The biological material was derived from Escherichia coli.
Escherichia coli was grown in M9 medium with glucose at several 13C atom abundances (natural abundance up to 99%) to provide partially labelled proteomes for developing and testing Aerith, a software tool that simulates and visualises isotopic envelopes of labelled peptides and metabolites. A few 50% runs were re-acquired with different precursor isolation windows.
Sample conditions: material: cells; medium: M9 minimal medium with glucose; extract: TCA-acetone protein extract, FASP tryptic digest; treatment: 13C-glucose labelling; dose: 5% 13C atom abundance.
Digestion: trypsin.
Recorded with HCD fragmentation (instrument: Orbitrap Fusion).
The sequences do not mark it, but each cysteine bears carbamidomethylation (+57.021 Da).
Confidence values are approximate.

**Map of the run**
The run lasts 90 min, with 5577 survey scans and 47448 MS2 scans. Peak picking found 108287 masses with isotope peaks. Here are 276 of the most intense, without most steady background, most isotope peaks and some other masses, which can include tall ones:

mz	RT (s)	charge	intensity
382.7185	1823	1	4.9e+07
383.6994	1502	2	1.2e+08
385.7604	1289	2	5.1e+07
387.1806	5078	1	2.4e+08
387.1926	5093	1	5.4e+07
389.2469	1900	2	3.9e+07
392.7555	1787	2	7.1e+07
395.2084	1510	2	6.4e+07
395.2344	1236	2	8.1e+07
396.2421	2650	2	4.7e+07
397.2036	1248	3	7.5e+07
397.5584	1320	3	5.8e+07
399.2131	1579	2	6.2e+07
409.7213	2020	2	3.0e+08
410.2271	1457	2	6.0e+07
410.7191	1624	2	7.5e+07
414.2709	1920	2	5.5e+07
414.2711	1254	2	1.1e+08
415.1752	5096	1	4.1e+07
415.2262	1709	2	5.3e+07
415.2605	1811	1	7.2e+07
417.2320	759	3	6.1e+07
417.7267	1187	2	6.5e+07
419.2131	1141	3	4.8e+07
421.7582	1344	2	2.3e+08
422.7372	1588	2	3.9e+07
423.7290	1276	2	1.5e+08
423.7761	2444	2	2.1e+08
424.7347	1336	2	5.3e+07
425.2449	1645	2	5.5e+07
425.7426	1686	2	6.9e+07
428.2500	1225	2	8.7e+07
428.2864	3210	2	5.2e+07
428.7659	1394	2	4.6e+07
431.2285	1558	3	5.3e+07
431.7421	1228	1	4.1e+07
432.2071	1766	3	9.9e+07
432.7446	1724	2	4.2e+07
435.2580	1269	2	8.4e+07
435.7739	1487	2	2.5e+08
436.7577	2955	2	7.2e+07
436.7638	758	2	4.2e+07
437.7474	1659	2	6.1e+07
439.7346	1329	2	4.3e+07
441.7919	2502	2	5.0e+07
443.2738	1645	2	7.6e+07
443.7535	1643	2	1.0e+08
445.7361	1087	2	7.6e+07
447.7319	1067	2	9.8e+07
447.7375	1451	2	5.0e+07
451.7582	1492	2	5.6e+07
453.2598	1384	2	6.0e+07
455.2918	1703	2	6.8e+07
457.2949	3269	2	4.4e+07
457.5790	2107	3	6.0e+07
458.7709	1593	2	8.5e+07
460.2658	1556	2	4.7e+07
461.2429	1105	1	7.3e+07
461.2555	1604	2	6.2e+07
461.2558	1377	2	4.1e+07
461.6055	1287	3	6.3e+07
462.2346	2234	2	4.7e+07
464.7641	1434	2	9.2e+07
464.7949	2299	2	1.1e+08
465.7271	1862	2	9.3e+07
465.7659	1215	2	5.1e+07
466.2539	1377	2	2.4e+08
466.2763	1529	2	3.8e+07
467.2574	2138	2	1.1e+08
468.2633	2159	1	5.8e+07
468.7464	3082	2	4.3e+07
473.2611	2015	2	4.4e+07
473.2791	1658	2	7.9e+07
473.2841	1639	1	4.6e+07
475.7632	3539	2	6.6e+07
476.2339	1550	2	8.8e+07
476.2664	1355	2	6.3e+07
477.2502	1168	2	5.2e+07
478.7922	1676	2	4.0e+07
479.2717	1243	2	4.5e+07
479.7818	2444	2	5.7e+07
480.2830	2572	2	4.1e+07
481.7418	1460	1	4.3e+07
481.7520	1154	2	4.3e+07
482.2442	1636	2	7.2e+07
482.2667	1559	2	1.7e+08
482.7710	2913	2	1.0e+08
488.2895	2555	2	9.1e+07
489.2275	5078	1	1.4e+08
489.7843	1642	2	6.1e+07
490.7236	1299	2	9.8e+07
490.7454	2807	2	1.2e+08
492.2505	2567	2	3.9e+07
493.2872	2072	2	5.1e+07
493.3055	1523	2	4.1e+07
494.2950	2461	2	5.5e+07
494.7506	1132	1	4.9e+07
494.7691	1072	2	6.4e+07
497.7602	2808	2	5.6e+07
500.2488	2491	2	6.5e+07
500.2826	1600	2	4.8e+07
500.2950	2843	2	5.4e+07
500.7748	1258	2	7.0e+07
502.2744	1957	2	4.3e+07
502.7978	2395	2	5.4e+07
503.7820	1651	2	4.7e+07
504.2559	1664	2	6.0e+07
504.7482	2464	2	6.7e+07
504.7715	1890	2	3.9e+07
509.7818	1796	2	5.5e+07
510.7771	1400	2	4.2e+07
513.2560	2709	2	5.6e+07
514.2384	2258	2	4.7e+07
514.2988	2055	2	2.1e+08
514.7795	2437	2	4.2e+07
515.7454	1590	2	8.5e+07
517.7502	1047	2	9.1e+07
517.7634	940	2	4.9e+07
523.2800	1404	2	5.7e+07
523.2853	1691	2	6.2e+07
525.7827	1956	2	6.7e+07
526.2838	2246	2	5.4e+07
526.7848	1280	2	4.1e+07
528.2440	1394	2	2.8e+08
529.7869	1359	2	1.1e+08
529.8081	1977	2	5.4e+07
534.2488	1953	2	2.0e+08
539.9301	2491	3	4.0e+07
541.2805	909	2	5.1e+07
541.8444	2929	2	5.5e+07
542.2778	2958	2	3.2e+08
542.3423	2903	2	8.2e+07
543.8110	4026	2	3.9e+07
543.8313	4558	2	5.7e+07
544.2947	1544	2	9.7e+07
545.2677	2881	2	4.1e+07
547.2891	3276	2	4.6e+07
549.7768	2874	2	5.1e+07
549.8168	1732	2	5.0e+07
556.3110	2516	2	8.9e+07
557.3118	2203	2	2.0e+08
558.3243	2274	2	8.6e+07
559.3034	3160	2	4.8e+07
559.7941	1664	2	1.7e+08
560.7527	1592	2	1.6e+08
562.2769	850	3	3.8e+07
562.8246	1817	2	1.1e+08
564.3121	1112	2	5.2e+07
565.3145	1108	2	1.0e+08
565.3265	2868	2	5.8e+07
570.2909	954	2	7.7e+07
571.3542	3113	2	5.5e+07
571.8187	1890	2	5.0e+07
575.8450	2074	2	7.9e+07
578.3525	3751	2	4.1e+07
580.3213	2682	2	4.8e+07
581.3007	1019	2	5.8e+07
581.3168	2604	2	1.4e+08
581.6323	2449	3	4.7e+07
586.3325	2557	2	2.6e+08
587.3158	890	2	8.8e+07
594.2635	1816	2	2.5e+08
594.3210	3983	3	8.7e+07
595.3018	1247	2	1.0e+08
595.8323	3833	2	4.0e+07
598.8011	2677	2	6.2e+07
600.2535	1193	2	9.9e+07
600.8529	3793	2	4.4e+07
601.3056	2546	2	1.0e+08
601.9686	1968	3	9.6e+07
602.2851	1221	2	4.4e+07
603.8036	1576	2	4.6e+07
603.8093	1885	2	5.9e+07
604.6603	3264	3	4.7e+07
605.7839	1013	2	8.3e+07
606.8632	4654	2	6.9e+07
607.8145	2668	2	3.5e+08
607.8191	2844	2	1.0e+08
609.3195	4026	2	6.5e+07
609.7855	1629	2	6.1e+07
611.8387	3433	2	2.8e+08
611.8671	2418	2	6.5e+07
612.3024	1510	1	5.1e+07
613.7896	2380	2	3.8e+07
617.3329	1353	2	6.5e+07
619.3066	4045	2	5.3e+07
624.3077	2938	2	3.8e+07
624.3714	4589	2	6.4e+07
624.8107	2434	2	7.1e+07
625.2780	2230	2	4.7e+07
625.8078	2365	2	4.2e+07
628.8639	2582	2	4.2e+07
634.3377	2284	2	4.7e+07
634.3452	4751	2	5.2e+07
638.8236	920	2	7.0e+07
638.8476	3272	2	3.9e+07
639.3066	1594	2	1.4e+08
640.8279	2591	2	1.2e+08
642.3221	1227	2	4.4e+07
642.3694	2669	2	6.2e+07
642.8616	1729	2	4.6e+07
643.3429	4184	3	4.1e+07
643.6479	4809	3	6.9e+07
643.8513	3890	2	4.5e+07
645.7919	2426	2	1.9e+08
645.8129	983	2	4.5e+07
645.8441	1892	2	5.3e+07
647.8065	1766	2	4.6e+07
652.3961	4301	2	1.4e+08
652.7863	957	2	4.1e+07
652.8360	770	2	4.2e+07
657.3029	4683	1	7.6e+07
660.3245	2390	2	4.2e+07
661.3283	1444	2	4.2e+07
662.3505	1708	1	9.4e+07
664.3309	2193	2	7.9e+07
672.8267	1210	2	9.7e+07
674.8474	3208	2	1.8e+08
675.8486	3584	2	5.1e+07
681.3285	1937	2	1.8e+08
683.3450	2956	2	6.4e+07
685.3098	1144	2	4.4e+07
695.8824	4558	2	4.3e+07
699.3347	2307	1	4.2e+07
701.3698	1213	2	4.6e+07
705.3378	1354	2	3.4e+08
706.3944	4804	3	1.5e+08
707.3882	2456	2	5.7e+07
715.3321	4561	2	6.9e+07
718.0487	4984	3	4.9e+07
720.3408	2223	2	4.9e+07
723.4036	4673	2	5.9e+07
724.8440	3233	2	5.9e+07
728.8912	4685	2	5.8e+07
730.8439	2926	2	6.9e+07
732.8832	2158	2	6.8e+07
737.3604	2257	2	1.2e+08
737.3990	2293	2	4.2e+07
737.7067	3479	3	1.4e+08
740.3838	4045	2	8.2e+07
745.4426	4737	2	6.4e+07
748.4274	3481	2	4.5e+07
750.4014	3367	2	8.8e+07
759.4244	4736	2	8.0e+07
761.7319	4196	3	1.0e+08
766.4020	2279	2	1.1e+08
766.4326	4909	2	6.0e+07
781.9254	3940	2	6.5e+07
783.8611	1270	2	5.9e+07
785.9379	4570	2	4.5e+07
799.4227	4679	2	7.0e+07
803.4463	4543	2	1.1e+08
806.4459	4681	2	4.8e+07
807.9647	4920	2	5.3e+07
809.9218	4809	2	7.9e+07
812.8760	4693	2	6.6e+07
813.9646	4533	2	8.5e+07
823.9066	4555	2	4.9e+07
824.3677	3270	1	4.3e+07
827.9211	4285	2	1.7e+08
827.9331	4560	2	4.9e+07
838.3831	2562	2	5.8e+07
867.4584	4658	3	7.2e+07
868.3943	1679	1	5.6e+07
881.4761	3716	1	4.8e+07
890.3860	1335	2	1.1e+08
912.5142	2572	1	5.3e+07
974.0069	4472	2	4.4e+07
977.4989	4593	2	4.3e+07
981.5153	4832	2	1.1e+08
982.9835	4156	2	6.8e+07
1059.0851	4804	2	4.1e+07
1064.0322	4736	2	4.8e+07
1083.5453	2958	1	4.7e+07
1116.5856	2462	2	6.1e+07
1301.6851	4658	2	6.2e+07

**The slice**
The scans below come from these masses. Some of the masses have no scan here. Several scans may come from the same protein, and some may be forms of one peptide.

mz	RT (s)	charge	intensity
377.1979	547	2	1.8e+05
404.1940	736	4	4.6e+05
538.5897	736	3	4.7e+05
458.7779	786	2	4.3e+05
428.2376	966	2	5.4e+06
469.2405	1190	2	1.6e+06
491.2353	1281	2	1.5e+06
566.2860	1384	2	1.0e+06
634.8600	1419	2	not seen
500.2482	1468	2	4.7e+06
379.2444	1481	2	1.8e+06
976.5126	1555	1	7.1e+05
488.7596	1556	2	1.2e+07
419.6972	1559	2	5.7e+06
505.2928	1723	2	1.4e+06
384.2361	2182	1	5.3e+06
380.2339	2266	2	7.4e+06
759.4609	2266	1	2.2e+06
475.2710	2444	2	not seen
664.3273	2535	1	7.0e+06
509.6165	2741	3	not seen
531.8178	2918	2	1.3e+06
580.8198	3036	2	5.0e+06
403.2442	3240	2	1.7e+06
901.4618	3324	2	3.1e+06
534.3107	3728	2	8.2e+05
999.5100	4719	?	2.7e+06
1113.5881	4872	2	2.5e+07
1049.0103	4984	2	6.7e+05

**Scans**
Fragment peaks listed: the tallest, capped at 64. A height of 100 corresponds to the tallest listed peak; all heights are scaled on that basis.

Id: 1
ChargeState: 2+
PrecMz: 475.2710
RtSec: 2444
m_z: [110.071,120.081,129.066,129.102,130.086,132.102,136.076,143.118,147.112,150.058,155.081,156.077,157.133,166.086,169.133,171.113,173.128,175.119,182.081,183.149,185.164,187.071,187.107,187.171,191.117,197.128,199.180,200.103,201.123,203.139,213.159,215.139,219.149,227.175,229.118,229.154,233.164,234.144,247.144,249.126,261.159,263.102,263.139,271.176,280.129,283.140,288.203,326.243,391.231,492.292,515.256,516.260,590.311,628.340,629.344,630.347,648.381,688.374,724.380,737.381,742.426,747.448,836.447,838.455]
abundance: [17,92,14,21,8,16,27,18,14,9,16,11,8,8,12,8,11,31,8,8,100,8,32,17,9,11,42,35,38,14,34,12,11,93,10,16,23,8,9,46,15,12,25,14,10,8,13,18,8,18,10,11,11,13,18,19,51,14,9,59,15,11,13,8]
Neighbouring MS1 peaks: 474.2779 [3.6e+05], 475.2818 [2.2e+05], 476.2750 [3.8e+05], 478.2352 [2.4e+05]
Marked peaks: 147.11: y1 +K | 234.14: y2 +S | 590.31: y5 +DLQ | 737.38: y6 +F | 836.45: y7 +V | 213.16: b2 +LV | 129.10: y1-18 | 130.09: y1-17 | 185.16: a2 | 120.08: imm. F
Candidate sequences: {"LVFDLQSK": "98%"}
Source protein: Chromosome partition protein MukF (mukF, Q8XDG2)

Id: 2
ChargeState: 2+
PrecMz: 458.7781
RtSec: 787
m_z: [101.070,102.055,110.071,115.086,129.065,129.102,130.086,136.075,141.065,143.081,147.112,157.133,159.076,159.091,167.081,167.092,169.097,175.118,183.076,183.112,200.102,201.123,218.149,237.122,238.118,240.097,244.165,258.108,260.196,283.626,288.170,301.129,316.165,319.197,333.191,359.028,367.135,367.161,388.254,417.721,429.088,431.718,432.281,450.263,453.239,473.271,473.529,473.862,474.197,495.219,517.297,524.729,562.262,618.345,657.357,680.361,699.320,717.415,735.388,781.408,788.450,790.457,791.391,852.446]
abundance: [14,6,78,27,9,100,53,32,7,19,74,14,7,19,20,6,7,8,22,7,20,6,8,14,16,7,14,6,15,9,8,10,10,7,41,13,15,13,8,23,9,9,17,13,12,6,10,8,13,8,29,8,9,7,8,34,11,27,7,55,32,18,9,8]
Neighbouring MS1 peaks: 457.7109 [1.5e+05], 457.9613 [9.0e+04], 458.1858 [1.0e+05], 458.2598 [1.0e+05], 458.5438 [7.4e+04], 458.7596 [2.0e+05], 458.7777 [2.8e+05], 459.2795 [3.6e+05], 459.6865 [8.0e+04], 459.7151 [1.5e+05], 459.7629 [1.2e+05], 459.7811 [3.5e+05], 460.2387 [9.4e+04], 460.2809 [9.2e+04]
Marked peaks: 147.11: y1 +K | 260.20: y2 +L | 432.28: y4 +TA | 618.35: y6 +AD | 788.45: y8 +GL | 657.36: b7 | 129.10: y1-18 | 130.09: y1-17 | 169.10: b2-17 | 450.26: precursor-17^2+
Candidate sequences: {"KGLADTALK": "99%"}
Source protein: DNA-directed RNA polymerase subunit beta' (rpoC, P0A8T8)

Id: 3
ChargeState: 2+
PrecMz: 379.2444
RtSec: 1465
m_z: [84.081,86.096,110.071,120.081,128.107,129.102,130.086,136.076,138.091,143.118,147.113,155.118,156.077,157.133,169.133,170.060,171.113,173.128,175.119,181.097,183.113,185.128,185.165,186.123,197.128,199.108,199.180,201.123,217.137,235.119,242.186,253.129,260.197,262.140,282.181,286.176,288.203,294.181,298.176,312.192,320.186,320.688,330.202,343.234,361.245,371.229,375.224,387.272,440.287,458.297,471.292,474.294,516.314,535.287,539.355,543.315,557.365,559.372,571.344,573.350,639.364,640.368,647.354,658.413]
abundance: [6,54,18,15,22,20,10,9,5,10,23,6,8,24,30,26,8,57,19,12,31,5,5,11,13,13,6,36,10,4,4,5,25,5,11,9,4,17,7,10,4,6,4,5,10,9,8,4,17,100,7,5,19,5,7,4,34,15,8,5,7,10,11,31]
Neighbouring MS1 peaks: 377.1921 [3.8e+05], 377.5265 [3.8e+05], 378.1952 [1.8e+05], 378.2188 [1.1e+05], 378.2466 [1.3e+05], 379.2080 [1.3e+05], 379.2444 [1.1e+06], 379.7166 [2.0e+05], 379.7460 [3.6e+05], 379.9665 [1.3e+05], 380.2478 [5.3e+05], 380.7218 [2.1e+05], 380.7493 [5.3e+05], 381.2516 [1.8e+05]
Marked peaks: 147.11: y1 +K | 260.20: y2 +L | 361.25: y3 +T | 458.30: y4 +P | 557.37: y5 +V | 658.41: y6 +T | 201.12: b2 +VT | 129.10: y1-18 | 130.09: y1-17 | 242.19: y2-18 | 343.23: y3-18 | 440.29: y4-18 | 539.36: y5-18 | 183.11: b2-18 | 282.18: b3-18 | 173.13: a2 | 169.13: int VP-28 | 171.11: int PT-28 | 181.10: int PT-18 | 197.13: int VP | 199.11: int PT | 294.18: int PTL-18 | 298.18: int TVP | 312.19: int PTL | 84.08: imm. K-17 | 86.10: imm. L/I
Candidate sequences: {"VTVPTLK": "99%"}
Source protein: Curved DNA-binding protein (cbpA, Q7AFV7)

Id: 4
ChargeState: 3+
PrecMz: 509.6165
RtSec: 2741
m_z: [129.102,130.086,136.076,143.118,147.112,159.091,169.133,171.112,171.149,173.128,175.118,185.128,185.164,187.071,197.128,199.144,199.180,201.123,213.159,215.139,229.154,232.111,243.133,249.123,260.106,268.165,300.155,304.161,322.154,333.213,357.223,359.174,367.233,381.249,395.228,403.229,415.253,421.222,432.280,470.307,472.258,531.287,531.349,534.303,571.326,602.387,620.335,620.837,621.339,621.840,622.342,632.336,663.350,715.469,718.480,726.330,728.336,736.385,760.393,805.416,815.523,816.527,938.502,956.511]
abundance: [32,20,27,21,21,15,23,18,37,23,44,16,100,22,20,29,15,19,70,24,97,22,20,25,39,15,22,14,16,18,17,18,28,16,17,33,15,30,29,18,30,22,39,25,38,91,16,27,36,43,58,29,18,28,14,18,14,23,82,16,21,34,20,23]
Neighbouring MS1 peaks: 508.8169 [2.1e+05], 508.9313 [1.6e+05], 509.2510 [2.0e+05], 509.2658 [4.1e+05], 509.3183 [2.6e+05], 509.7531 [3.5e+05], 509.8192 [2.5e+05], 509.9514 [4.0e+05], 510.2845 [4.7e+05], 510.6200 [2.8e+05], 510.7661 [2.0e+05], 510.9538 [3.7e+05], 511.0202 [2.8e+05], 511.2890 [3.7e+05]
Marked peaks: 175.12: y1 +R | 304.16: y2 +E | 403.23: y3 +V | 531.29: y4 +Q | 632.34: y5 +T | 760.39: y7 +GA | 956.51: y9 +PV | 213.16: b2 +VL | 472.26: b4 +VC | 571.33: b5 +V | 938.50: y9-18 | 185.16: a2 | 359.17: int VCV
Candidate sequences: {"VLVCVPVGATQVER": "99%"}
Source protein: Cell shape-determining protein MreB (mreB, P0A9X4)

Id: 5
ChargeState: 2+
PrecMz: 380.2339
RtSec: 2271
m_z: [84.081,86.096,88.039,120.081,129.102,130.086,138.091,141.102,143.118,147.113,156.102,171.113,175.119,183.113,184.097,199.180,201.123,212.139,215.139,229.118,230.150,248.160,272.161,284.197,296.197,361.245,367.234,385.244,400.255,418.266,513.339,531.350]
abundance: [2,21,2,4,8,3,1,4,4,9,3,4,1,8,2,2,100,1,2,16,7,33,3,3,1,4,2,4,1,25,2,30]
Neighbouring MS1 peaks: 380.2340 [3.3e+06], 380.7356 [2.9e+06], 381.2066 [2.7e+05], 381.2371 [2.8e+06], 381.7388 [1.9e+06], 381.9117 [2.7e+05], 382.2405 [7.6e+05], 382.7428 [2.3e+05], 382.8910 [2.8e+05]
Marked peaks: 147.11: y1 +K | 248.16: y2 +T | 361.25: y3 +I | 418.27: y4 +G | 531.35: y5 +L | 229.12: b2 +DL | 129.10: y1-18 | 130.09: y1-17 | 230.15: y2-18 | 400.26: y4-18 | 513.34: y5-18 | 88.04: a1 | 201.12: a2 | 143.12: int LG-28 | 171.11: int LG | 215.14: int IT | 272.16: int GIT | 284.20: int LLG | 385.24: int LGIT | 84.08: imm. K-17 | 86.10: imm. L/I
Candidate sequences: {"DLLGITK": "99%"}
Source protein: DNA-directed RNA polymerase subunit beta' (rpoC, P0A8T8)

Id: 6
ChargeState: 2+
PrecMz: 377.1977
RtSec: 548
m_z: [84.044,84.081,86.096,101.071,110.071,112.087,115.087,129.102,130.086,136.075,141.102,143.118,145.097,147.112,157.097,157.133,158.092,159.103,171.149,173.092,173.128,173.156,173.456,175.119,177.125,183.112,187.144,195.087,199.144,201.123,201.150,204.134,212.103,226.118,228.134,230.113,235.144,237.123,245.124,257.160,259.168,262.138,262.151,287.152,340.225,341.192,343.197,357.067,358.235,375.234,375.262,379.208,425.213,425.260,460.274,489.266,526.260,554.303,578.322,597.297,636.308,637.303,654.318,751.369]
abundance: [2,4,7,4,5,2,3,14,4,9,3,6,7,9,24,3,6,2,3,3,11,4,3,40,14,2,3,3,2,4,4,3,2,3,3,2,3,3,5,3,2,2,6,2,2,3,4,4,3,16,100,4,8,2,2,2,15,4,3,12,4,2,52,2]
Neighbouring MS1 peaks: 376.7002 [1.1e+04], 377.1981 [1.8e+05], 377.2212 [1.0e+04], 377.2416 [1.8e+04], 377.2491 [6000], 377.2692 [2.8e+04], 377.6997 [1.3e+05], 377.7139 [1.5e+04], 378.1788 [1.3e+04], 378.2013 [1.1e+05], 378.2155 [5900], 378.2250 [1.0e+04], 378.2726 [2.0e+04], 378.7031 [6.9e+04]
Marked peaks: 175.12: y1 +R | 262.15: y2 +S | 425.21: y3 +Y | 526.26: y4 +T | 597.30: y5 +A | 654.32: y6 +G | 157.10: b2 +VG | 228.13: b3 +A | 158.09: y1-17 | 245.12: y2-17 | 636.31: y6-18 | 129.10: a2 | 145.10: int AT-28 | 173.09: int AT | 212.10: int GAT-18 | 230.11: int GAT | 112.09: imm. R-17 | 136.08: imm. Y
Candidate sequences: {"VGATYSR": "99%"}
Source protein: DNA-directed RNA polymerase subunit beta' (rpoC, P0A8T8)

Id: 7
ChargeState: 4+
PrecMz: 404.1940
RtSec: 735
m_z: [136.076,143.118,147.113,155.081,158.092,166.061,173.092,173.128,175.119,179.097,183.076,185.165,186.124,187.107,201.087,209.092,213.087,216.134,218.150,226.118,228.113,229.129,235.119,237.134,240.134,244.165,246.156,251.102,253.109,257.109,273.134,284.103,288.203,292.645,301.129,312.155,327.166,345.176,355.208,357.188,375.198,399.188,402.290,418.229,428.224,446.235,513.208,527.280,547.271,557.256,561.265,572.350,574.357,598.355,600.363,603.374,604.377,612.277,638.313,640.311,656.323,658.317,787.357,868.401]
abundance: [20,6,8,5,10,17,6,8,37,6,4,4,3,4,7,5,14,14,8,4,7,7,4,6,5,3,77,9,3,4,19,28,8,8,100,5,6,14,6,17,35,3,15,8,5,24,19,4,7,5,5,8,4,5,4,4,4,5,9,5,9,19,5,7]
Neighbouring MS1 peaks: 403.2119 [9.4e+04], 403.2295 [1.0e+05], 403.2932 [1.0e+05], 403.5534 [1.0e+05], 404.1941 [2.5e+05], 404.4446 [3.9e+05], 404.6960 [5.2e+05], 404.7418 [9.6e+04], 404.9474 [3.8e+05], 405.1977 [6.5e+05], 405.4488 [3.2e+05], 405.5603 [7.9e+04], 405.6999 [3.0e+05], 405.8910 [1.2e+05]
Marked peaks: 175.12: y1 +R | 246.16: y2 +A | 375.20: y3 +E | 446.24: y4 +A | 561.27: y5 +D | 658.32: y6 +P | 787.36: y7 +E | 301.13: b2 +YH | 513.21: b4 +PD | 257.11: b4^2+ | 612.28: b5 +V | 158.09: y1-17 | 229.13: y2-17 | 357.19: y3-18 | 179.10: y3-18^2+ | 428.22: y4-18 | 640.31: y6-18 | 273.13: a2 | 173.09: int AE-28 | 183.08: int AE-18 | 187.11: int VS | 201.09: int AE | 213.09: int PD | 216.13: int SK | 235.12: int HP | 312.16: int PDV | 327.17: int SKE-18 | 345.18: int SKE | 399.19: int PDVS | 527.28: int PDVSK | 656.32: int PDVSKE | 136.08: imm. Y
Candidate sequences: {"YHPDVSKEPDAEAR": "99%"}
Source protein: Curved DNA-binding protein (cbpA, Q7AFV7)

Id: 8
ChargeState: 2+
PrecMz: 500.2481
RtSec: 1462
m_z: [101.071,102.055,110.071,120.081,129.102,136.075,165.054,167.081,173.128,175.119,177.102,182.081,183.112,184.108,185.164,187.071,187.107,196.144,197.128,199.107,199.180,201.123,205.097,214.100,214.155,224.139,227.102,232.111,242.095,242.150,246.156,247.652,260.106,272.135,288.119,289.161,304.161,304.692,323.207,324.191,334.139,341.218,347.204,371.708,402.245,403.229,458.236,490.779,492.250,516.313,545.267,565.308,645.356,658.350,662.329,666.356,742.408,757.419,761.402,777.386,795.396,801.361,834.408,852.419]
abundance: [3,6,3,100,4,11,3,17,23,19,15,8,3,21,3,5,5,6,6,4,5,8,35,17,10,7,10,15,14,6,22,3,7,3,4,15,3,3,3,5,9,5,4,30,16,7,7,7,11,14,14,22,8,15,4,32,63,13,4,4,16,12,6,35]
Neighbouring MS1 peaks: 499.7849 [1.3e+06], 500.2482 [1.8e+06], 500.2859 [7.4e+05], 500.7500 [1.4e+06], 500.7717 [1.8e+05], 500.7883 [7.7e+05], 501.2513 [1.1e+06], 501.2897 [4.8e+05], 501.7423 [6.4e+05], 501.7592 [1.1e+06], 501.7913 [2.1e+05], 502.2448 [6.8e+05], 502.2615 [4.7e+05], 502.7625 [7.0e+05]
Marked peaks: 175.12: y1 +R | 289.16: y2 +N | 402.25: y3 +I | 565.31: y4 +Y | 666.36: y5 +T | 795.40: y6 +E | 852.42: y7 +G | 205.10: b2 +FG | 334.14: b3 +E | 272.14: y2-17 | 777.39: y6-18 | 834.41: y7-18 | 177.10: a2 | 187.07: int GE | 288.12: int GET | 102.06: imm. E | 120.08: imm. F | 136.08: imm. Y
Candidate sequences: {"FGETYINR": "99%"}
Source protein: Lactaldehyde dehydrogenase (aldA, P25553)
Probable second peptide in the scan: QLVLSPDAR (2+), giving 242.15: b2 | 246.16: y2 | 341.22: b3 | 458.24: y4 | 545.27: y5 | 658.35: y6 | 757.42: y7

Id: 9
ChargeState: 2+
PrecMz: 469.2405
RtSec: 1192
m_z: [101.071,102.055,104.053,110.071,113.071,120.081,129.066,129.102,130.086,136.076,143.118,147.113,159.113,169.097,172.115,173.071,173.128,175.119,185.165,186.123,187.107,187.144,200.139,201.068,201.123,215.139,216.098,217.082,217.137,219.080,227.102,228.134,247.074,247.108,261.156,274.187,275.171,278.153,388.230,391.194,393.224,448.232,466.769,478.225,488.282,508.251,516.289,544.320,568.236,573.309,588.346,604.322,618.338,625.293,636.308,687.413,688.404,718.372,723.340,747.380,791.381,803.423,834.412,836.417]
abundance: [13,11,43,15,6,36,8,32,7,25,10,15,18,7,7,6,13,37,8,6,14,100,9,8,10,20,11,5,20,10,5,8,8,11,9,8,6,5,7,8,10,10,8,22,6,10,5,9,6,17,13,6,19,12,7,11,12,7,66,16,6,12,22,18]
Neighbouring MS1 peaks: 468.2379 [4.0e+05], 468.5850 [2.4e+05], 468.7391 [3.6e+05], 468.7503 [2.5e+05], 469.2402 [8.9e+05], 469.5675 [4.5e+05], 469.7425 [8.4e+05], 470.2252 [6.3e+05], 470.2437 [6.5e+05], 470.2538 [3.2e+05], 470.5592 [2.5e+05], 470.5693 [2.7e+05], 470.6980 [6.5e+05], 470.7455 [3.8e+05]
Marked peaks: 175.12: y1 +R | 393.22: y3 +FA | 508.25: y4 +D | 636.31: y5 +Q | 723.34: y6 +S | 836.42: y7 +L | 215.14: b2 +TL | 187.14: a2 | 101.07: imm. Q | 120.08: imm. F
Candidate sequences: {"TLSQDFAR": "99%"}
Source protein: Ribosomal RNA large subunit methyltransferase K/L (rlmL, Q8XDB2)

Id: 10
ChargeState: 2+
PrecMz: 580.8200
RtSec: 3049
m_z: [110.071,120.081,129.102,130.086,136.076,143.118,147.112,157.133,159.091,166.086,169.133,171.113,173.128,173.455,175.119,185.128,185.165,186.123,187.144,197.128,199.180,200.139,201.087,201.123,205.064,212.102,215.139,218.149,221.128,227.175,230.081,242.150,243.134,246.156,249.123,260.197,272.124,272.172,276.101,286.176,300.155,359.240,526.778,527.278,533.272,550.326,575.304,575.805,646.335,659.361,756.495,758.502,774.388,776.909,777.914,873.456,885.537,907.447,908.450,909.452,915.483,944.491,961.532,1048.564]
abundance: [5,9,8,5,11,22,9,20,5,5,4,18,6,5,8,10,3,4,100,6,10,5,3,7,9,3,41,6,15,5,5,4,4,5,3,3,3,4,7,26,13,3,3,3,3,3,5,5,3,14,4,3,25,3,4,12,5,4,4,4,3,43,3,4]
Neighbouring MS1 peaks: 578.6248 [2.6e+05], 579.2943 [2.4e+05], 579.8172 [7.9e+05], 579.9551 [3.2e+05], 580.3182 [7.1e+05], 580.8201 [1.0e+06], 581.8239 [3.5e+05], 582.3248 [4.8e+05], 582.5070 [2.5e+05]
Marked peaks: 147.11: y1 +K | 260.20: y2 +L | 756.50: y7 | 885.54: y8 +E | 205.06: b2 +M[Oxidation]G | 276.10: b3 +A | 129.10: y1-18 | 130.09: y1-17 | 212.10: b3-64
Candidate sequences: {"M[Oxidation]GAEAIQALLK": "90%"}
Source protein: DNA-directed RNA polymerase subunit beta' (rpoC, P0A8T8)

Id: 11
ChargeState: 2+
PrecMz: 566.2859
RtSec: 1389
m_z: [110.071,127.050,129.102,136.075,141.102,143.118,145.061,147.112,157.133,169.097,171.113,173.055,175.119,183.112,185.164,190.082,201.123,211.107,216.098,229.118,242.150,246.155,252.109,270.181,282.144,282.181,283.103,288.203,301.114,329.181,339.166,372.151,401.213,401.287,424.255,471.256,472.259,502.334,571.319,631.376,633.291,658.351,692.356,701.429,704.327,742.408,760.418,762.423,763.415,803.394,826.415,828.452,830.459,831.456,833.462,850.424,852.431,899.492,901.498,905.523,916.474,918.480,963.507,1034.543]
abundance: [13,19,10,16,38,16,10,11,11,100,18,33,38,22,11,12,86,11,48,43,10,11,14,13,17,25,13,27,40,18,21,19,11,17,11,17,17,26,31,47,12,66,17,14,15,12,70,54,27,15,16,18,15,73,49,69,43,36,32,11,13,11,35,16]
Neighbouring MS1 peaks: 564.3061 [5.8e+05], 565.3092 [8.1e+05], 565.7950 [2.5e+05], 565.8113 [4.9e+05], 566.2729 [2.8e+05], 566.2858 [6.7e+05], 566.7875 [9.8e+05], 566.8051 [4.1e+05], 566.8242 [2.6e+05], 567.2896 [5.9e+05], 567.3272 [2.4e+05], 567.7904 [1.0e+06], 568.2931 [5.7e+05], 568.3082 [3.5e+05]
Marked peaks: 175.12: y1 +R | 288.20: y2 +L | 401.29: y3 +I | 502.33: y4 +T | 631.38: y5 +E | 760.42: y6 +E | 831.46: y7 +A | 173.06: b2 +GD | 301.11: b3 +Q | 372.15: b4 +A | 742.41: y6-18 | 471.26: y8-18^2+ | 283.10: b3-18 | 145.06: a2
Candidate sequences: {"GDQAEETILR": "99%"}
Source protein: Transcriptional regulatory protein RstA (rstA, P52108)

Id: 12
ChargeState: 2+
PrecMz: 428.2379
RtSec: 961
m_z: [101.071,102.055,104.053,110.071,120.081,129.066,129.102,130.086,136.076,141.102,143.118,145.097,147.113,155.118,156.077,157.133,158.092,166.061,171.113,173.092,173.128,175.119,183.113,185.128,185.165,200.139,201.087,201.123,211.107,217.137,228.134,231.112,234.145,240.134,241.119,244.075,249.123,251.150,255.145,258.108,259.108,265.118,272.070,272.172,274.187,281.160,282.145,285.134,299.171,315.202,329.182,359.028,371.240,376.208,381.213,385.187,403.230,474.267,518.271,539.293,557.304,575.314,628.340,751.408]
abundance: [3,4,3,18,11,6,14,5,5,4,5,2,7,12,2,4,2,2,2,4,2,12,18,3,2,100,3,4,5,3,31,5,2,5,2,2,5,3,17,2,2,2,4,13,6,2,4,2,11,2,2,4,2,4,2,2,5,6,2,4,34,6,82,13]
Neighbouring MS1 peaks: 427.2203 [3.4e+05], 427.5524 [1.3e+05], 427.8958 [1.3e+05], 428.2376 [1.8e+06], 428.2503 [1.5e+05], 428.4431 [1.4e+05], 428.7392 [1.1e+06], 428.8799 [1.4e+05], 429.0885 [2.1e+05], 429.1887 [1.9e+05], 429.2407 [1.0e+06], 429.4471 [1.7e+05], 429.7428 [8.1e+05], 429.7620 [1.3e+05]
Marked peaks: 175.12: y1 +R | 272.17: y2 +P | 371.24: y3 +V | 557.30: y5 +EG | 628.34: y6 +A | 228.13: b2 +NL | 299.17: b3 +A | 158.09: y1-17 | 255.15: y2-17 | 539.29: y5-18 | 211.11: b2-17 | 281.16: b3-18 | 282.15: b3-17 | 200.14: a2 | 157.13: int LA-28 | 173.09: int AE-28 | 185.13: int LA | 201.09: int AE | 258.11: int AEG | 102.06: imm. E
Candidate sequences: {"NLAEGVPR": "99%"}
Source protein: Cell shape-determining protein MreB (mreB, P0A9X4)

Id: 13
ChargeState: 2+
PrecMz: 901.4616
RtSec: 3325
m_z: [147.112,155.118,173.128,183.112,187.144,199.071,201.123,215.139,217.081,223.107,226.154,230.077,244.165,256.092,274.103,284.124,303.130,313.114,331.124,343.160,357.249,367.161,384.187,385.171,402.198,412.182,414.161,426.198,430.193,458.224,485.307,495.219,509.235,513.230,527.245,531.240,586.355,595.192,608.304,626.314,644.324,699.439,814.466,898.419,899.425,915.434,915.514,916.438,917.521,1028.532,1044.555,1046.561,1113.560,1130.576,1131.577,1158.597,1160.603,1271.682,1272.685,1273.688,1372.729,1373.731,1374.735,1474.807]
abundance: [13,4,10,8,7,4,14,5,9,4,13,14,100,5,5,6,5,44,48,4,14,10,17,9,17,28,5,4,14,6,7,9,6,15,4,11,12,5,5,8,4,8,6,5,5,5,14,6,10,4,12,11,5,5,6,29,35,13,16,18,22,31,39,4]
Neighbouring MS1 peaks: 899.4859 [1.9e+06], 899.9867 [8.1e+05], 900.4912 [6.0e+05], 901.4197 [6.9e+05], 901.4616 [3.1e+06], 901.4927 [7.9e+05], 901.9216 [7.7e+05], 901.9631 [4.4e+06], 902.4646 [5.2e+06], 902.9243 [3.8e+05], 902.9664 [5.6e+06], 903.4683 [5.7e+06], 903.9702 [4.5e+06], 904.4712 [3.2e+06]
Marked peaks: 147.11: y1 +K | 244.17: y2 +P | 357.25: y3 +I | 485.31: y4 +Q | 586.36: y5 +T | 699.44: y6 +L | 814.47: y7 +D | 915.51: y8 +T | 1044.56: y9 +E | 1158.60: y10 +N | 1271.68: y11 +L | 1372.73: y12 +T | 230.08: b3 +GGD | 331.12: b4 +T | 430.19: b5 +V | 531.24: b6 +T | 644.32: b7 +L | 226.15: y2-18 | 313.11: b4-18 | 412.18: b5-18 | 513.23: b6-18 | 626.31: b7-18 | 303.13: a4 | 402.20: a5 | 173.13: int TV-28 | 183.11: int TV-18 | 187.14: int TL-28 | 199.07: int DT-18 | 201.12: int TV | 215.14: int TL | 217.08: int DT | 256.09: int GDT-18 | 274.10: int GDT | 458.22: int TLNE | 1272.69: y11 iso1 | 1273.69: y11 iso2 | 1373.73: y12 iso1 | 1374.74: y12 iso2
Candidate sequences: {"GGDTVTLNETDLTQIPK": "99%"}
Source protein: Acid stress chaperone HdeB (hdeB, P0AET2)

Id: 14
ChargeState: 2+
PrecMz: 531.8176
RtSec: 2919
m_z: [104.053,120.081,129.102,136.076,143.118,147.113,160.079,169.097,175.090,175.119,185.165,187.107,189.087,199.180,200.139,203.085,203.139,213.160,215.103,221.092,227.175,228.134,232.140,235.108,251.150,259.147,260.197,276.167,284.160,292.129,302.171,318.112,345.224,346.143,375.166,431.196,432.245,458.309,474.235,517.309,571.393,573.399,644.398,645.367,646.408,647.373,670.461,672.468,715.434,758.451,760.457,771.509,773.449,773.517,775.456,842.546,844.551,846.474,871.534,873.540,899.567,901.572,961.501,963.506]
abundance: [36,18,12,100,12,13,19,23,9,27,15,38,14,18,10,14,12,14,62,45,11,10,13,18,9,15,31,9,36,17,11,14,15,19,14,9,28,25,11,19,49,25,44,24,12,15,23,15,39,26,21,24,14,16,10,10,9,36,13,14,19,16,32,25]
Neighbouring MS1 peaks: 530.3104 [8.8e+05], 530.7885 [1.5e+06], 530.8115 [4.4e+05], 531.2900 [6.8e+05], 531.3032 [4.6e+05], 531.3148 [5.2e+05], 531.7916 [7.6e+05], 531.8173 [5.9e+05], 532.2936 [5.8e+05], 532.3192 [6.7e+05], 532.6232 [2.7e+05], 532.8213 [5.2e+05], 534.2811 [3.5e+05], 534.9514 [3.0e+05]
Marked peaks: 175.12: y1 +R | 232.14: y2 +G | 345.22: y3 +L | 458.31: y4 +L | 571.39: y5 +I | 670.46: y6 +V | 771.51: y7 +T | 842.55: y8 +A | 899.57: y9 +G | 221.09: b2 +YG | 292.13: b3 +A | 375.17: b4-18 | 474.24: b5-18 | 136.08: imm. Y
Candidate sequences: {"YGATVILLGR": "99%"}
Source protein: Uncharacterized oxidoreductase YciK (yciK, P31808)
Probable second peptide in the scan: VDMALVGDIK (2+), giving 147.11: y1 | 215.10: b2 | 260.20: y2 | 346.14: b3 | 432.25: y4 | 644.40: y6 | 715.43: y7 | 846.47: y8 | 961.50: y9

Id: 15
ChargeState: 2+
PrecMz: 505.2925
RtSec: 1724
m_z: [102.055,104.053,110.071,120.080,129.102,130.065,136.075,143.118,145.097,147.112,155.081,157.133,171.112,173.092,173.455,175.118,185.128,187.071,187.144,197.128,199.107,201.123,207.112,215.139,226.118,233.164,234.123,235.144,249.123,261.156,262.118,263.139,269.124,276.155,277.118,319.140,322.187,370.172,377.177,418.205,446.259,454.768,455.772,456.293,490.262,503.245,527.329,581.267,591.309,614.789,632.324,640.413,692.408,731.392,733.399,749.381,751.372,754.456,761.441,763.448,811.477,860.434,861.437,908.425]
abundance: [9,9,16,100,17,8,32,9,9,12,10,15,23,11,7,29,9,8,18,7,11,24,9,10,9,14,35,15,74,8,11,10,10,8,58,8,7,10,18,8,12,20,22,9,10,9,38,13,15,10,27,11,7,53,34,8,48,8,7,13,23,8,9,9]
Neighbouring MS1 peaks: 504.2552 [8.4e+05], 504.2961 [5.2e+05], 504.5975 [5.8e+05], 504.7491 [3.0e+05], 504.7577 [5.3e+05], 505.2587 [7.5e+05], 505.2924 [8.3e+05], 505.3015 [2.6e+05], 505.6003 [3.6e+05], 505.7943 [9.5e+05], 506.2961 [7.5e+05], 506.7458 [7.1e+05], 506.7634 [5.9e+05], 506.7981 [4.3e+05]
Marked peaks: 456.29: y4 | 527.33: y5 +A | 640.41: y6 +I | 754.46: y7 +N | 811.48: y8 +G | 454.77: y9^2+ +P | 199.11: b2 +TP | 370.17: b4 +GN | 446.26: y9-17^2+ | 171.11: a2
Candidate sequences: {"TPGNIAAIRP": "90%"}
Source protein: Cell shape-determining protein MreB (mreB, P0A9X4)

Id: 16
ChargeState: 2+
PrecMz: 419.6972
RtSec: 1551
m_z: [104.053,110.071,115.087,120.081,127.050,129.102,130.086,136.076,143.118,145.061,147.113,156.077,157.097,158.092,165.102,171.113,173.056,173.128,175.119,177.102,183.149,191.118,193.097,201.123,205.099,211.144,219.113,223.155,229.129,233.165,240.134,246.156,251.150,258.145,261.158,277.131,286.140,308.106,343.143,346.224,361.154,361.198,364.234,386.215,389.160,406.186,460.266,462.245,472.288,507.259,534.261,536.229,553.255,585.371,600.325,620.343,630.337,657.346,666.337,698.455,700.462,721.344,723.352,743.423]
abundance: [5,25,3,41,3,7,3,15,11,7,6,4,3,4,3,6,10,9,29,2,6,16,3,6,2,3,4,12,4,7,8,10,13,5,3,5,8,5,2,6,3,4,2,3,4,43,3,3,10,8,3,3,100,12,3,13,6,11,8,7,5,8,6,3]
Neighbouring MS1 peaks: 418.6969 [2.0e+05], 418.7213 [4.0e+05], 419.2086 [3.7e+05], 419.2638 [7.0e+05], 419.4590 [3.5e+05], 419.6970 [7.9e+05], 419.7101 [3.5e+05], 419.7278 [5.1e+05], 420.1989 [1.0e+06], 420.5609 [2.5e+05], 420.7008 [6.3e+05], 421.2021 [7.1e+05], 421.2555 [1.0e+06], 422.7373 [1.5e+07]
Marked peaks: 175.12: y1 +R | 246.16: y2 +A | 406.19: y3 +C | 553.26: y4 +F | 277.13: y4^2+ | 666.34: y5 +L | 173.06: b2 +DG | 286.14: b3 +L | 158.09: y1-17 | 229.13: y2-17 | 389.16: y3-17 | 536.23: y4-17 | 145.06: a2 | 258.15: a3 | 143.12: int GL-28 | 171.11: int GL | 233.17: int LF-28 | 261.16: int LF | 308.11: int FC | 120.08: imm. F
Candidate sequences: {"DGLFCAR": "99%"}
Source protein: DNA-directed RNA polymerase subunit beta' (rpoC, P0A8T8)

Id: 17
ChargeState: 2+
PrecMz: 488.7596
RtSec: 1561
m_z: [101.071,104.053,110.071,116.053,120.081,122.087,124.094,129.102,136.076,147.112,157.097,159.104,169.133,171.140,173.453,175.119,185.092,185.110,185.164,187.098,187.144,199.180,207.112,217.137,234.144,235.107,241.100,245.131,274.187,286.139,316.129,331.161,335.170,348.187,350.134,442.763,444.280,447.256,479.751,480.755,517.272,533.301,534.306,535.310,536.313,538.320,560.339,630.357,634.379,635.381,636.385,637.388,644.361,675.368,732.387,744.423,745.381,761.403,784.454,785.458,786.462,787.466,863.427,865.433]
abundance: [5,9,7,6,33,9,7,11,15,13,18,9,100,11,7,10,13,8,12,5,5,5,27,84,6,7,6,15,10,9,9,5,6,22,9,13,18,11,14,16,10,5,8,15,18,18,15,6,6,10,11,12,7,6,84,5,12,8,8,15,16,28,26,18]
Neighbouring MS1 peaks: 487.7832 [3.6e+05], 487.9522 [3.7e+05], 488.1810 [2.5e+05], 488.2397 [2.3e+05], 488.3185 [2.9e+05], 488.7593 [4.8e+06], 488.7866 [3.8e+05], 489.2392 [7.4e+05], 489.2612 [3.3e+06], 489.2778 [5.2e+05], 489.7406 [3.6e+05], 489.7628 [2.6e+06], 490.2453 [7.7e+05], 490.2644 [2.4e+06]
Marked peaks: 147.11: y1 +K | 234.14: y2 +S | 348.19: y3 +N | 447.26: y4 +V | 560.34: y5 +L | 675.37: y6 +D | 732.39: y7 +G | 863.43: y8 +M | 245.13: b2 +LM | 129.10: y1-18 | 331.16: y3-17 | 217.14: a2 | 479.75: precursor-18^2+ | 286.14: int GDL | 104.05: imm. M
Candidate sequences: {"LMGDLVNSK": "99%"}
Source protein: Divalent metal cation transporter MntH (mntH, P0A771)

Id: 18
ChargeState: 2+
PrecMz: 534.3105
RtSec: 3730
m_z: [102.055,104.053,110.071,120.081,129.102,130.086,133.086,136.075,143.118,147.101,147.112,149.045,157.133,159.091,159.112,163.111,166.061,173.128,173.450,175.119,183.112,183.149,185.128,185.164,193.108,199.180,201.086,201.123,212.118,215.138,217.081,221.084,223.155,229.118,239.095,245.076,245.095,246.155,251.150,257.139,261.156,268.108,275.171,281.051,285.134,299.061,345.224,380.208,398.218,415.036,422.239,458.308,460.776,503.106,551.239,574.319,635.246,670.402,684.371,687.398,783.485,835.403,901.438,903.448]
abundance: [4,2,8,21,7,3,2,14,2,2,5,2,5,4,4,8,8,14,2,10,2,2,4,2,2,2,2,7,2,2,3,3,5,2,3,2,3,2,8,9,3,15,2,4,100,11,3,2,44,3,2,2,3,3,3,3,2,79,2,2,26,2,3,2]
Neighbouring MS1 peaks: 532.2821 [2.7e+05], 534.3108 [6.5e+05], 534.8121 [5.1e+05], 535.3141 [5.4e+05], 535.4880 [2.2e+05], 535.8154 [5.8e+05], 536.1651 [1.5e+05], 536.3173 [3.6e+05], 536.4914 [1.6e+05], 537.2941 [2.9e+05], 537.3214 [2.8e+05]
Marked peaks: 175.12: y1 +R | 670.40: y5 | 783.49: y6 +I | 460.78: y7^2+ +H | 285.13: b2 +FH | 398.22: b3 +I | 380.21: b3-18 | 257.14: a2 | 223.16: int HI-28 | 251.15: int HI | 110.07: imm. H | 120.08: imm. F | 159.09: imm. W
Candidate sequences: {"FHIPLWVR": "95%"}
Source protein: Divalent metal cation transporter MntH (mntH, P0A771)

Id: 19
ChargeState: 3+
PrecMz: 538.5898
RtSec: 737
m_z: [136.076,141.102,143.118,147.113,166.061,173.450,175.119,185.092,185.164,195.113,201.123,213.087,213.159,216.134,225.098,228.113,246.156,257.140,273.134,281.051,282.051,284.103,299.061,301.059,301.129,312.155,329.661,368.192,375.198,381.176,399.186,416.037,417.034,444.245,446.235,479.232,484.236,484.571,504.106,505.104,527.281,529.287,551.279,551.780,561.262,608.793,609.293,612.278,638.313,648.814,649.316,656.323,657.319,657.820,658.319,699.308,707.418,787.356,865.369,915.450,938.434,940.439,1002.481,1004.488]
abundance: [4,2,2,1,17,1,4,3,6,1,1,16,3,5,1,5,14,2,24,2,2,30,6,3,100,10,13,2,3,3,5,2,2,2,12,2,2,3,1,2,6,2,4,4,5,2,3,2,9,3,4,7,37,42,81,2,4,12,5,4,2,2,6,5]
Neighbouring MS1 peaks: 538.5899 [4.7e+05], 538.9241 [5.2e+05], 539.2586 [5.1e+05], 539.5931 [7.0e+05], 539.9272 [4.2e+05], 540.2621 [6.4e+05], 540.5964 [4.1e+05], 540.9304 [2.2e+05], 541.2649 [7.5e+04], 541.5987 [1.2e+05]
Same neutral mass as scan 7, at another charge and at about the same time. Recurring here: scan 7's b5, y1, y2, y3, y4, y5, y6 and y7.
Marked peaks: 175.12: y1 +R | 246.16: y2 +A | 375.20: y3 +E | 446.24: y4 +A | 561.26: y5 +D | 658.32: y6 +P | 329.66: y6^2+ | 787.36: y7 +E | 915.45: y8 +K | 1002.48: y9 +S | 551.28: y10^2+ +V | 608.79: y11^2+ +D | 657.32: y12^2+ +P | 484.24: y13^3+ +H | 301.13: b2 +YH | 612.28: b5 +PDV | 699.31: b6 +S | 938.43: b8-18 | 273.13: a2 | 185.09: int PD-28 | 213.09: int PD | 216.13: int SK | 312.16: int PDV | 399.19: int PDVS | 444.25: int VSKE | 527.28: int PDVSK | 656.32: int PDVSKE | 136.08: imm. Y | 484.57: y13^3+ iso1 | 551.78: y10^2+ iso1 | 609.29: y11^2+ iso1 | 657.82: y12^2+ iso1
Candidate sequences: {"YHPDVSKEPDAEAR": "99%"}
Source protein: Curved DNA-binding protein (cbpA, Q7AFV7)

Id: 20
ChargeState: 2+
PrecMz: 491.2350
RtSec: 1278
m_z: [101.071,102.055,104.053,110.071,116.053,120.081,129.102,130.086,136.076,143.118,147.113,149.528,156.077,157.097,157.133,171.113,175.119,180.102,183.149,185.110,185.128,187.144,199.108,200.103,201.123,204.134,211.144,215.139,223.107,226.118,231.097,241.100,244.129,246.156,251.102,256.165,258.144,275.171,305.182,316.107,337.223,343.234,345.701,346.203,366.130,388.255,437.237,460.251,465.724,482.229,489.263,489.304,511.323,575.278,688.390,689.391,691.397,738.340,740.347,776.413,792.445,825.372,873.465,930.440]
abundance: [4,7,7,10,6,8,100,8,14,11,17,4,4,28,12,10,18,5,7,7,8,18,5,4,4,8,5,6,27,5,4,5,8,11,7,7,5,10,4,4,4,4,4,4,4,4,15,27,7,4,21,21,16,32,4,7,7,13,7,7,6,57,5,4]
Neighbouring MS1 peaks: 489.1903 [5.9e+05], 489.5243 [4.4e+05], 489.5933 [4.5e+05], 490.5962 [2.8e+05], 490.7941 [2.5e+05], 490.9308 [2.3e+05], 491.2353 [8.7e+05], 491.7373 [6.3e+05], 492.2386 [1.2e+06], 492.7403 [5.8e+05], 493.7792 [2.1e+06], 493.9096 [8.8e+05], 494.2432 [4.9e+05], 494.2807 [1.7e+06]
Marked peaks: 175.12: y1 +R | 460.25: y4 +GLD | 575.28: y5 +D | 738.34: y6 +Y | 825.37: y7 +S | 157.10: b2 +GV | 244.13: b3 +S | 226.12: b3-18 | 129.10: a2 | 482.23: precursor-18^2+ | 143.12: int GL-28 | 171.11: int GL | 223.11: int SY-28 | 251.10: int SY | 366.13: int SYD | 136.08: imm. Y
Candidate sequences: {"GVSYDGLDR": "99%"}
Source protein: Transcriptional regulatory protein RstA (rstA, P52108)

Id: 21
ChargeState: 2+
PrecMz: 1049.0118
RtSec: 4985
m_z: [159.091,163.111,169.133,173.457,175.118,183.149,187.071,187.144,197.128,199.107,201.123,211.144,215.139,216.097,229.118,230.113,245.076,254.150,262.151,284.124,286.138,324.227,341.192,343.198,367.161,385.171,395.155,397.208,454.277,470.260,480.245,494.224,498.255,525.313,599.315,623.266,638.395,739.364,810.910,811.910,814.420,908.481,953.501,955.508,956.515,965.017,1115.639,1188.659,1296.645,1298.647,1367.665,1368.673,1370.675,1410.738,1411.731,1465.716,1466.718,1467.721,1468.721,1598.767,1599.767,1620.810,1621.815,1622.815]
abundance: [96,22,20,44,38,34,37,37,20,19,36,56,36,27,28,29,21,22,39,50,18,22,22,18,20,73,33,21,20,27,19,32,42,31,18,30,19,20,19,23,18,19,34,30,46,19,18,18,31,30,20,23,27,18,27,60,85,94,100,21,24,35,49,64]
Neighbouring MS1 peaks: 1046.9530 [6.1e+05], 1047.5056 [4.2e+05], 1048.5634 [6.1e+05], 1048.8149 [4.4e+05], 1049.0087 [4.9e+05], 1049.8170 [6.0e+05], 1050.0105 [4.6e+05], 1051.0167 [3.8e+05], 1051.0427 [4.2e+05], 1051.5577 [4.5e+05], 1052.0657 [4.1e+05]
Marked peaks: 175.12: y1 +R | 262.15: y2 +S | 1465.72: y12 | 199.11: b2 +TP | 385.17: b4 +AD | 498.26: b5 +I | 367.16: b4-18 | 480.25: b5-18 | 470.26: a5 | 159.09: imm. W | 1466.72: y12 iso1 | 1467.72: y12 iso2 | 1468.72: y12 iso3
Candidate sequences: {"TPADIMPLYLWLMGDDSR with an M+3 precursor": "90%"}
Source protein: Uncharacterized oxidoreductase YciK (yciK, P31808)

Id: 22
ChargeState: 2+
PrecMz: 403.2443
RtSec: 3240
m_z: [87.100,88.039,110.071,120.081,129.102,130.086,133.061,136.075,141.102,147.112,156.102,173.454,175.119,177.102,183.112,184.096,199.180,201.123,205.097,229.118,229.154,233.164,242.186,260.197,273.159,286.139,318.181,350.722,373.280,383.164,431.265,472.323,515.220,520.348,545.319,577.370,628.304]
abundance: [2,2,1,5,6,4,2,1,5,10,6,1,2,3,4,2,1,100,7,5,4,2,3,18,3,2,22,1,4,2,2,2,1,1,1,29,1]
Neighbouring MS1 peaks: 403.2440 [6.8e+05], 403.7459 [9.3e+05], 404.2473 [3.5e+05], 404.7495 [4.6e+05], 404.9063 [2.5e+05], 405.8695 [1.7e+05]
Marked peaks: 147.11: y1 +K | 260.20: y2 +L | 373.28: y3 +I | 520.35: y4 +F | 577.37: y5 +G | 229.12: b2 +DI | 286.14: b3 +G | 129.10: y1-18 | 130.09: y1-17 | 242.19: y2-18 | 88.04: a1 | 201.12: a2 | 177.10: int GF-28 | 205.10: int GF | 318.18: int IGF | 431.27: int IGFI | 120.08: imm. F
Candidate sequences: {"DIGFILK": "99%"}
Source protein: PEP-dependent dihydroxyacetone kinase, ADP-binding subunit DhaL (dhaL, P76014)

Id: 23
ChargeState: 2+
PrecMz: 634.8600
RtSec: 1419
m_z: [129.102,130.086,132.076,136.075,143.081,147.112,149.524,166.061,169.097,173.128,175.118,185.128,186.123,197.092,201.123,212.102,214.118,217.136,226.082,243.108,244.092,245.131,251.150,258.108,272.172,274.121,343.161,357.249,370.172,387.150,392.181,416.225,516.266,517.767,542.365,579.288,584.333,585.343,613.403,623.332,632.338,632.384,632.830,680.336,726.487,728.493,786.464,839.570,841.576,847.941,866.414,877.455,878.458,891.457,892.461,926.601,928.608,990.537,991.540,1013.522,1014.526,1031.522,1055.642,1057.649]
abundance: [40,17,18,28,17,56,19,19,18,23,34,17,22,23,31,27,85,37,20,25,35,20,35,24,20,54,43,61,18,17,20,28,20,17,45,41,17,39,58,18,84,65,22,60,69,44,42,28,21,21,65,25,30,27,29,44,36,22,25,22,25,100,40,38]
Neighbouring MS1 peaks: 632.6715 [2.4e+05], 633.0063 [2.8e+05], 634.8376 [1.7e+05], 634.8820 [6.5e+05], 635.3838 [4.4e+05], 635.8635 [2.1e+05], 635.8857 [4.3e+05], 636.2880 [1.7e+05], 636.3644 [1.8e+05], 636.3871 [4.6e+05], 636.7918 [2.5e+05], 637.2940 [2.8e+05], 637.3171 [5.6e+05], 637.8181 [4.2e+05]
Compared with scan 15, the neutral mass is about 259.13 Da heavier. Shared peaks include scan 15's b4. Moved by the same mass, divided by the ion's charge: that scan's y5 to 786.46 (y7 here), y9^2+ to 584.33 (y11^2+ here).
Marked peaks: 147.11: y1 +K | 786.46: y7 | 584.33: y11^2+ | 370.17: b4 | 129.10: y1-18 | 130.09: y1-17
Candidate sequences: {"TPGNIAAIRPMK": "90%"}
Source protein: Cell shape-determining protein MreB (mreB, P0A9X4)
Probable second peptide in the scan: VNESLLAGKPIK (2+), giving 214.12: b2 | 343.16: b3 | 357.25: y3 | 542.37: y5 | 613.40: y6 | 726.49: y7 | 839.57: y8 | 926.60: y9 | 1055.64: y10

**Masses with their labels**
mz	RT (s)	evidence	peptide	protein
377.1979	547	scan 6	VGATYSR	rpoC
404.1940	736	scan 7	YHPDVSKEPDAEAR	cbpA
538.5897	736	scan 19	YHPDVSKEPDAEAR	cbpA
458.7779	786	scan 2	KGLADTALK	rpoC
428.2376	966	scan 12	NLAEGVPR	mreB
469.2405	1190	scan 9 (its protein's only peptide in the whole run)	TLSQDFAR	rlmL (rests on one peptide)
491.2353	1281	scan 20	GVSYDGLDR	rstA
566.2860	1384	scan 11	GDQAEETILR	rstA
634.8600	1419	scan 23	TPGNIAAIRPMK	mreB
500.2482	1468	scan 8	FGETYINR	aldA
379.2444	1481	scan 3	VTVPTLK	cbpA
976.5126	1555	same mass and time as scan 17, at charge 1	LMGDLVNSK	mntH
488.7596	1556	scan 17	LMGDLVNSK	mntH
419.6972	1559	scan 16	DGLFCAR	rpoC
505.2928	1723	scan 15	TPGNIAAIRP	mreB
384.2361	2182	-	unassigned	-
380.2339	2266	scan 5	DLLGITK	rpoC
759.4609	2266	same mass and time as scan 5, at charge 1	DLLGITK	rpoC
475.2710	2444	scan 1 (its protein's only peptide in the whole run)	LVFDLQSK	mukF (rests on one peptide)
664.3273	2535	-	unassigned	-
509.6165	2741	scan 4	VLVCVPVGATQVER	mreB
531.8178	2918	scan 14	YGATVILLGR	yciK
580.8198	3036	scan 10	M[Oxidation]GAEAIQALLK	rpoC
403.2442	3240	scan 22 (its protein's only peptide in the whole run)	DIGFILK	dhaL (rests on one peptide)
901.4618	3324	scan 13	GGDTVTLNETDLTQIPK	hdeB
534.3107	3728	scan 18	FHIPLWVR	mntH
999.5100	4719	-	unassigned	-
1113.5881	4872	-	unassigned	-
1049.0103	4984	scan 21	TPADIMPLYLWLMGDDSR with an M+3 precursor	yciK

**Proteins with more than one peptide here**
- Scans 2, 5, 6, 10 and 16: 5 peptides of DNA-directed RNA polymerase subunit beta' (rpoC, P0A8T8). These scans cover residues 54-60, 180-190, 781-789 and 1298-1311 of its 1407 residues.
- Scans 3, 7 and 19: 2 peptides of Curved DNA-binding protein (cbpA, Q7AFV7). These scans cover residues 32-45 and 228-234 of its 306 residues.
- Scans 4, 12, 15 and 23: 4 peptides of Cell shape-determining protein MreB (mreB, P0A9X4). These scans cover residues 66-77, 110-123 and 240-247 of its 347 residues.
- Scans 11 and 20: 2 peptides of Transcriptional regulatory protein RstA (rstA, P52108). These scans cover residues 34-43 and 192-200 of its 239 residues.
- Scans 14 and 21: 2 peptides of Uncharacterized oxidoreductase YciK (yciK, P31808). These scans cover residues 35-44 and 216-233 of its 252 residues.
- Scans 17 and 18: 2 peptides of Divalent metal cation transporter MntH (mntH, P0A771). These scans cover residues 320-327 and 376-384 of its 412 residues.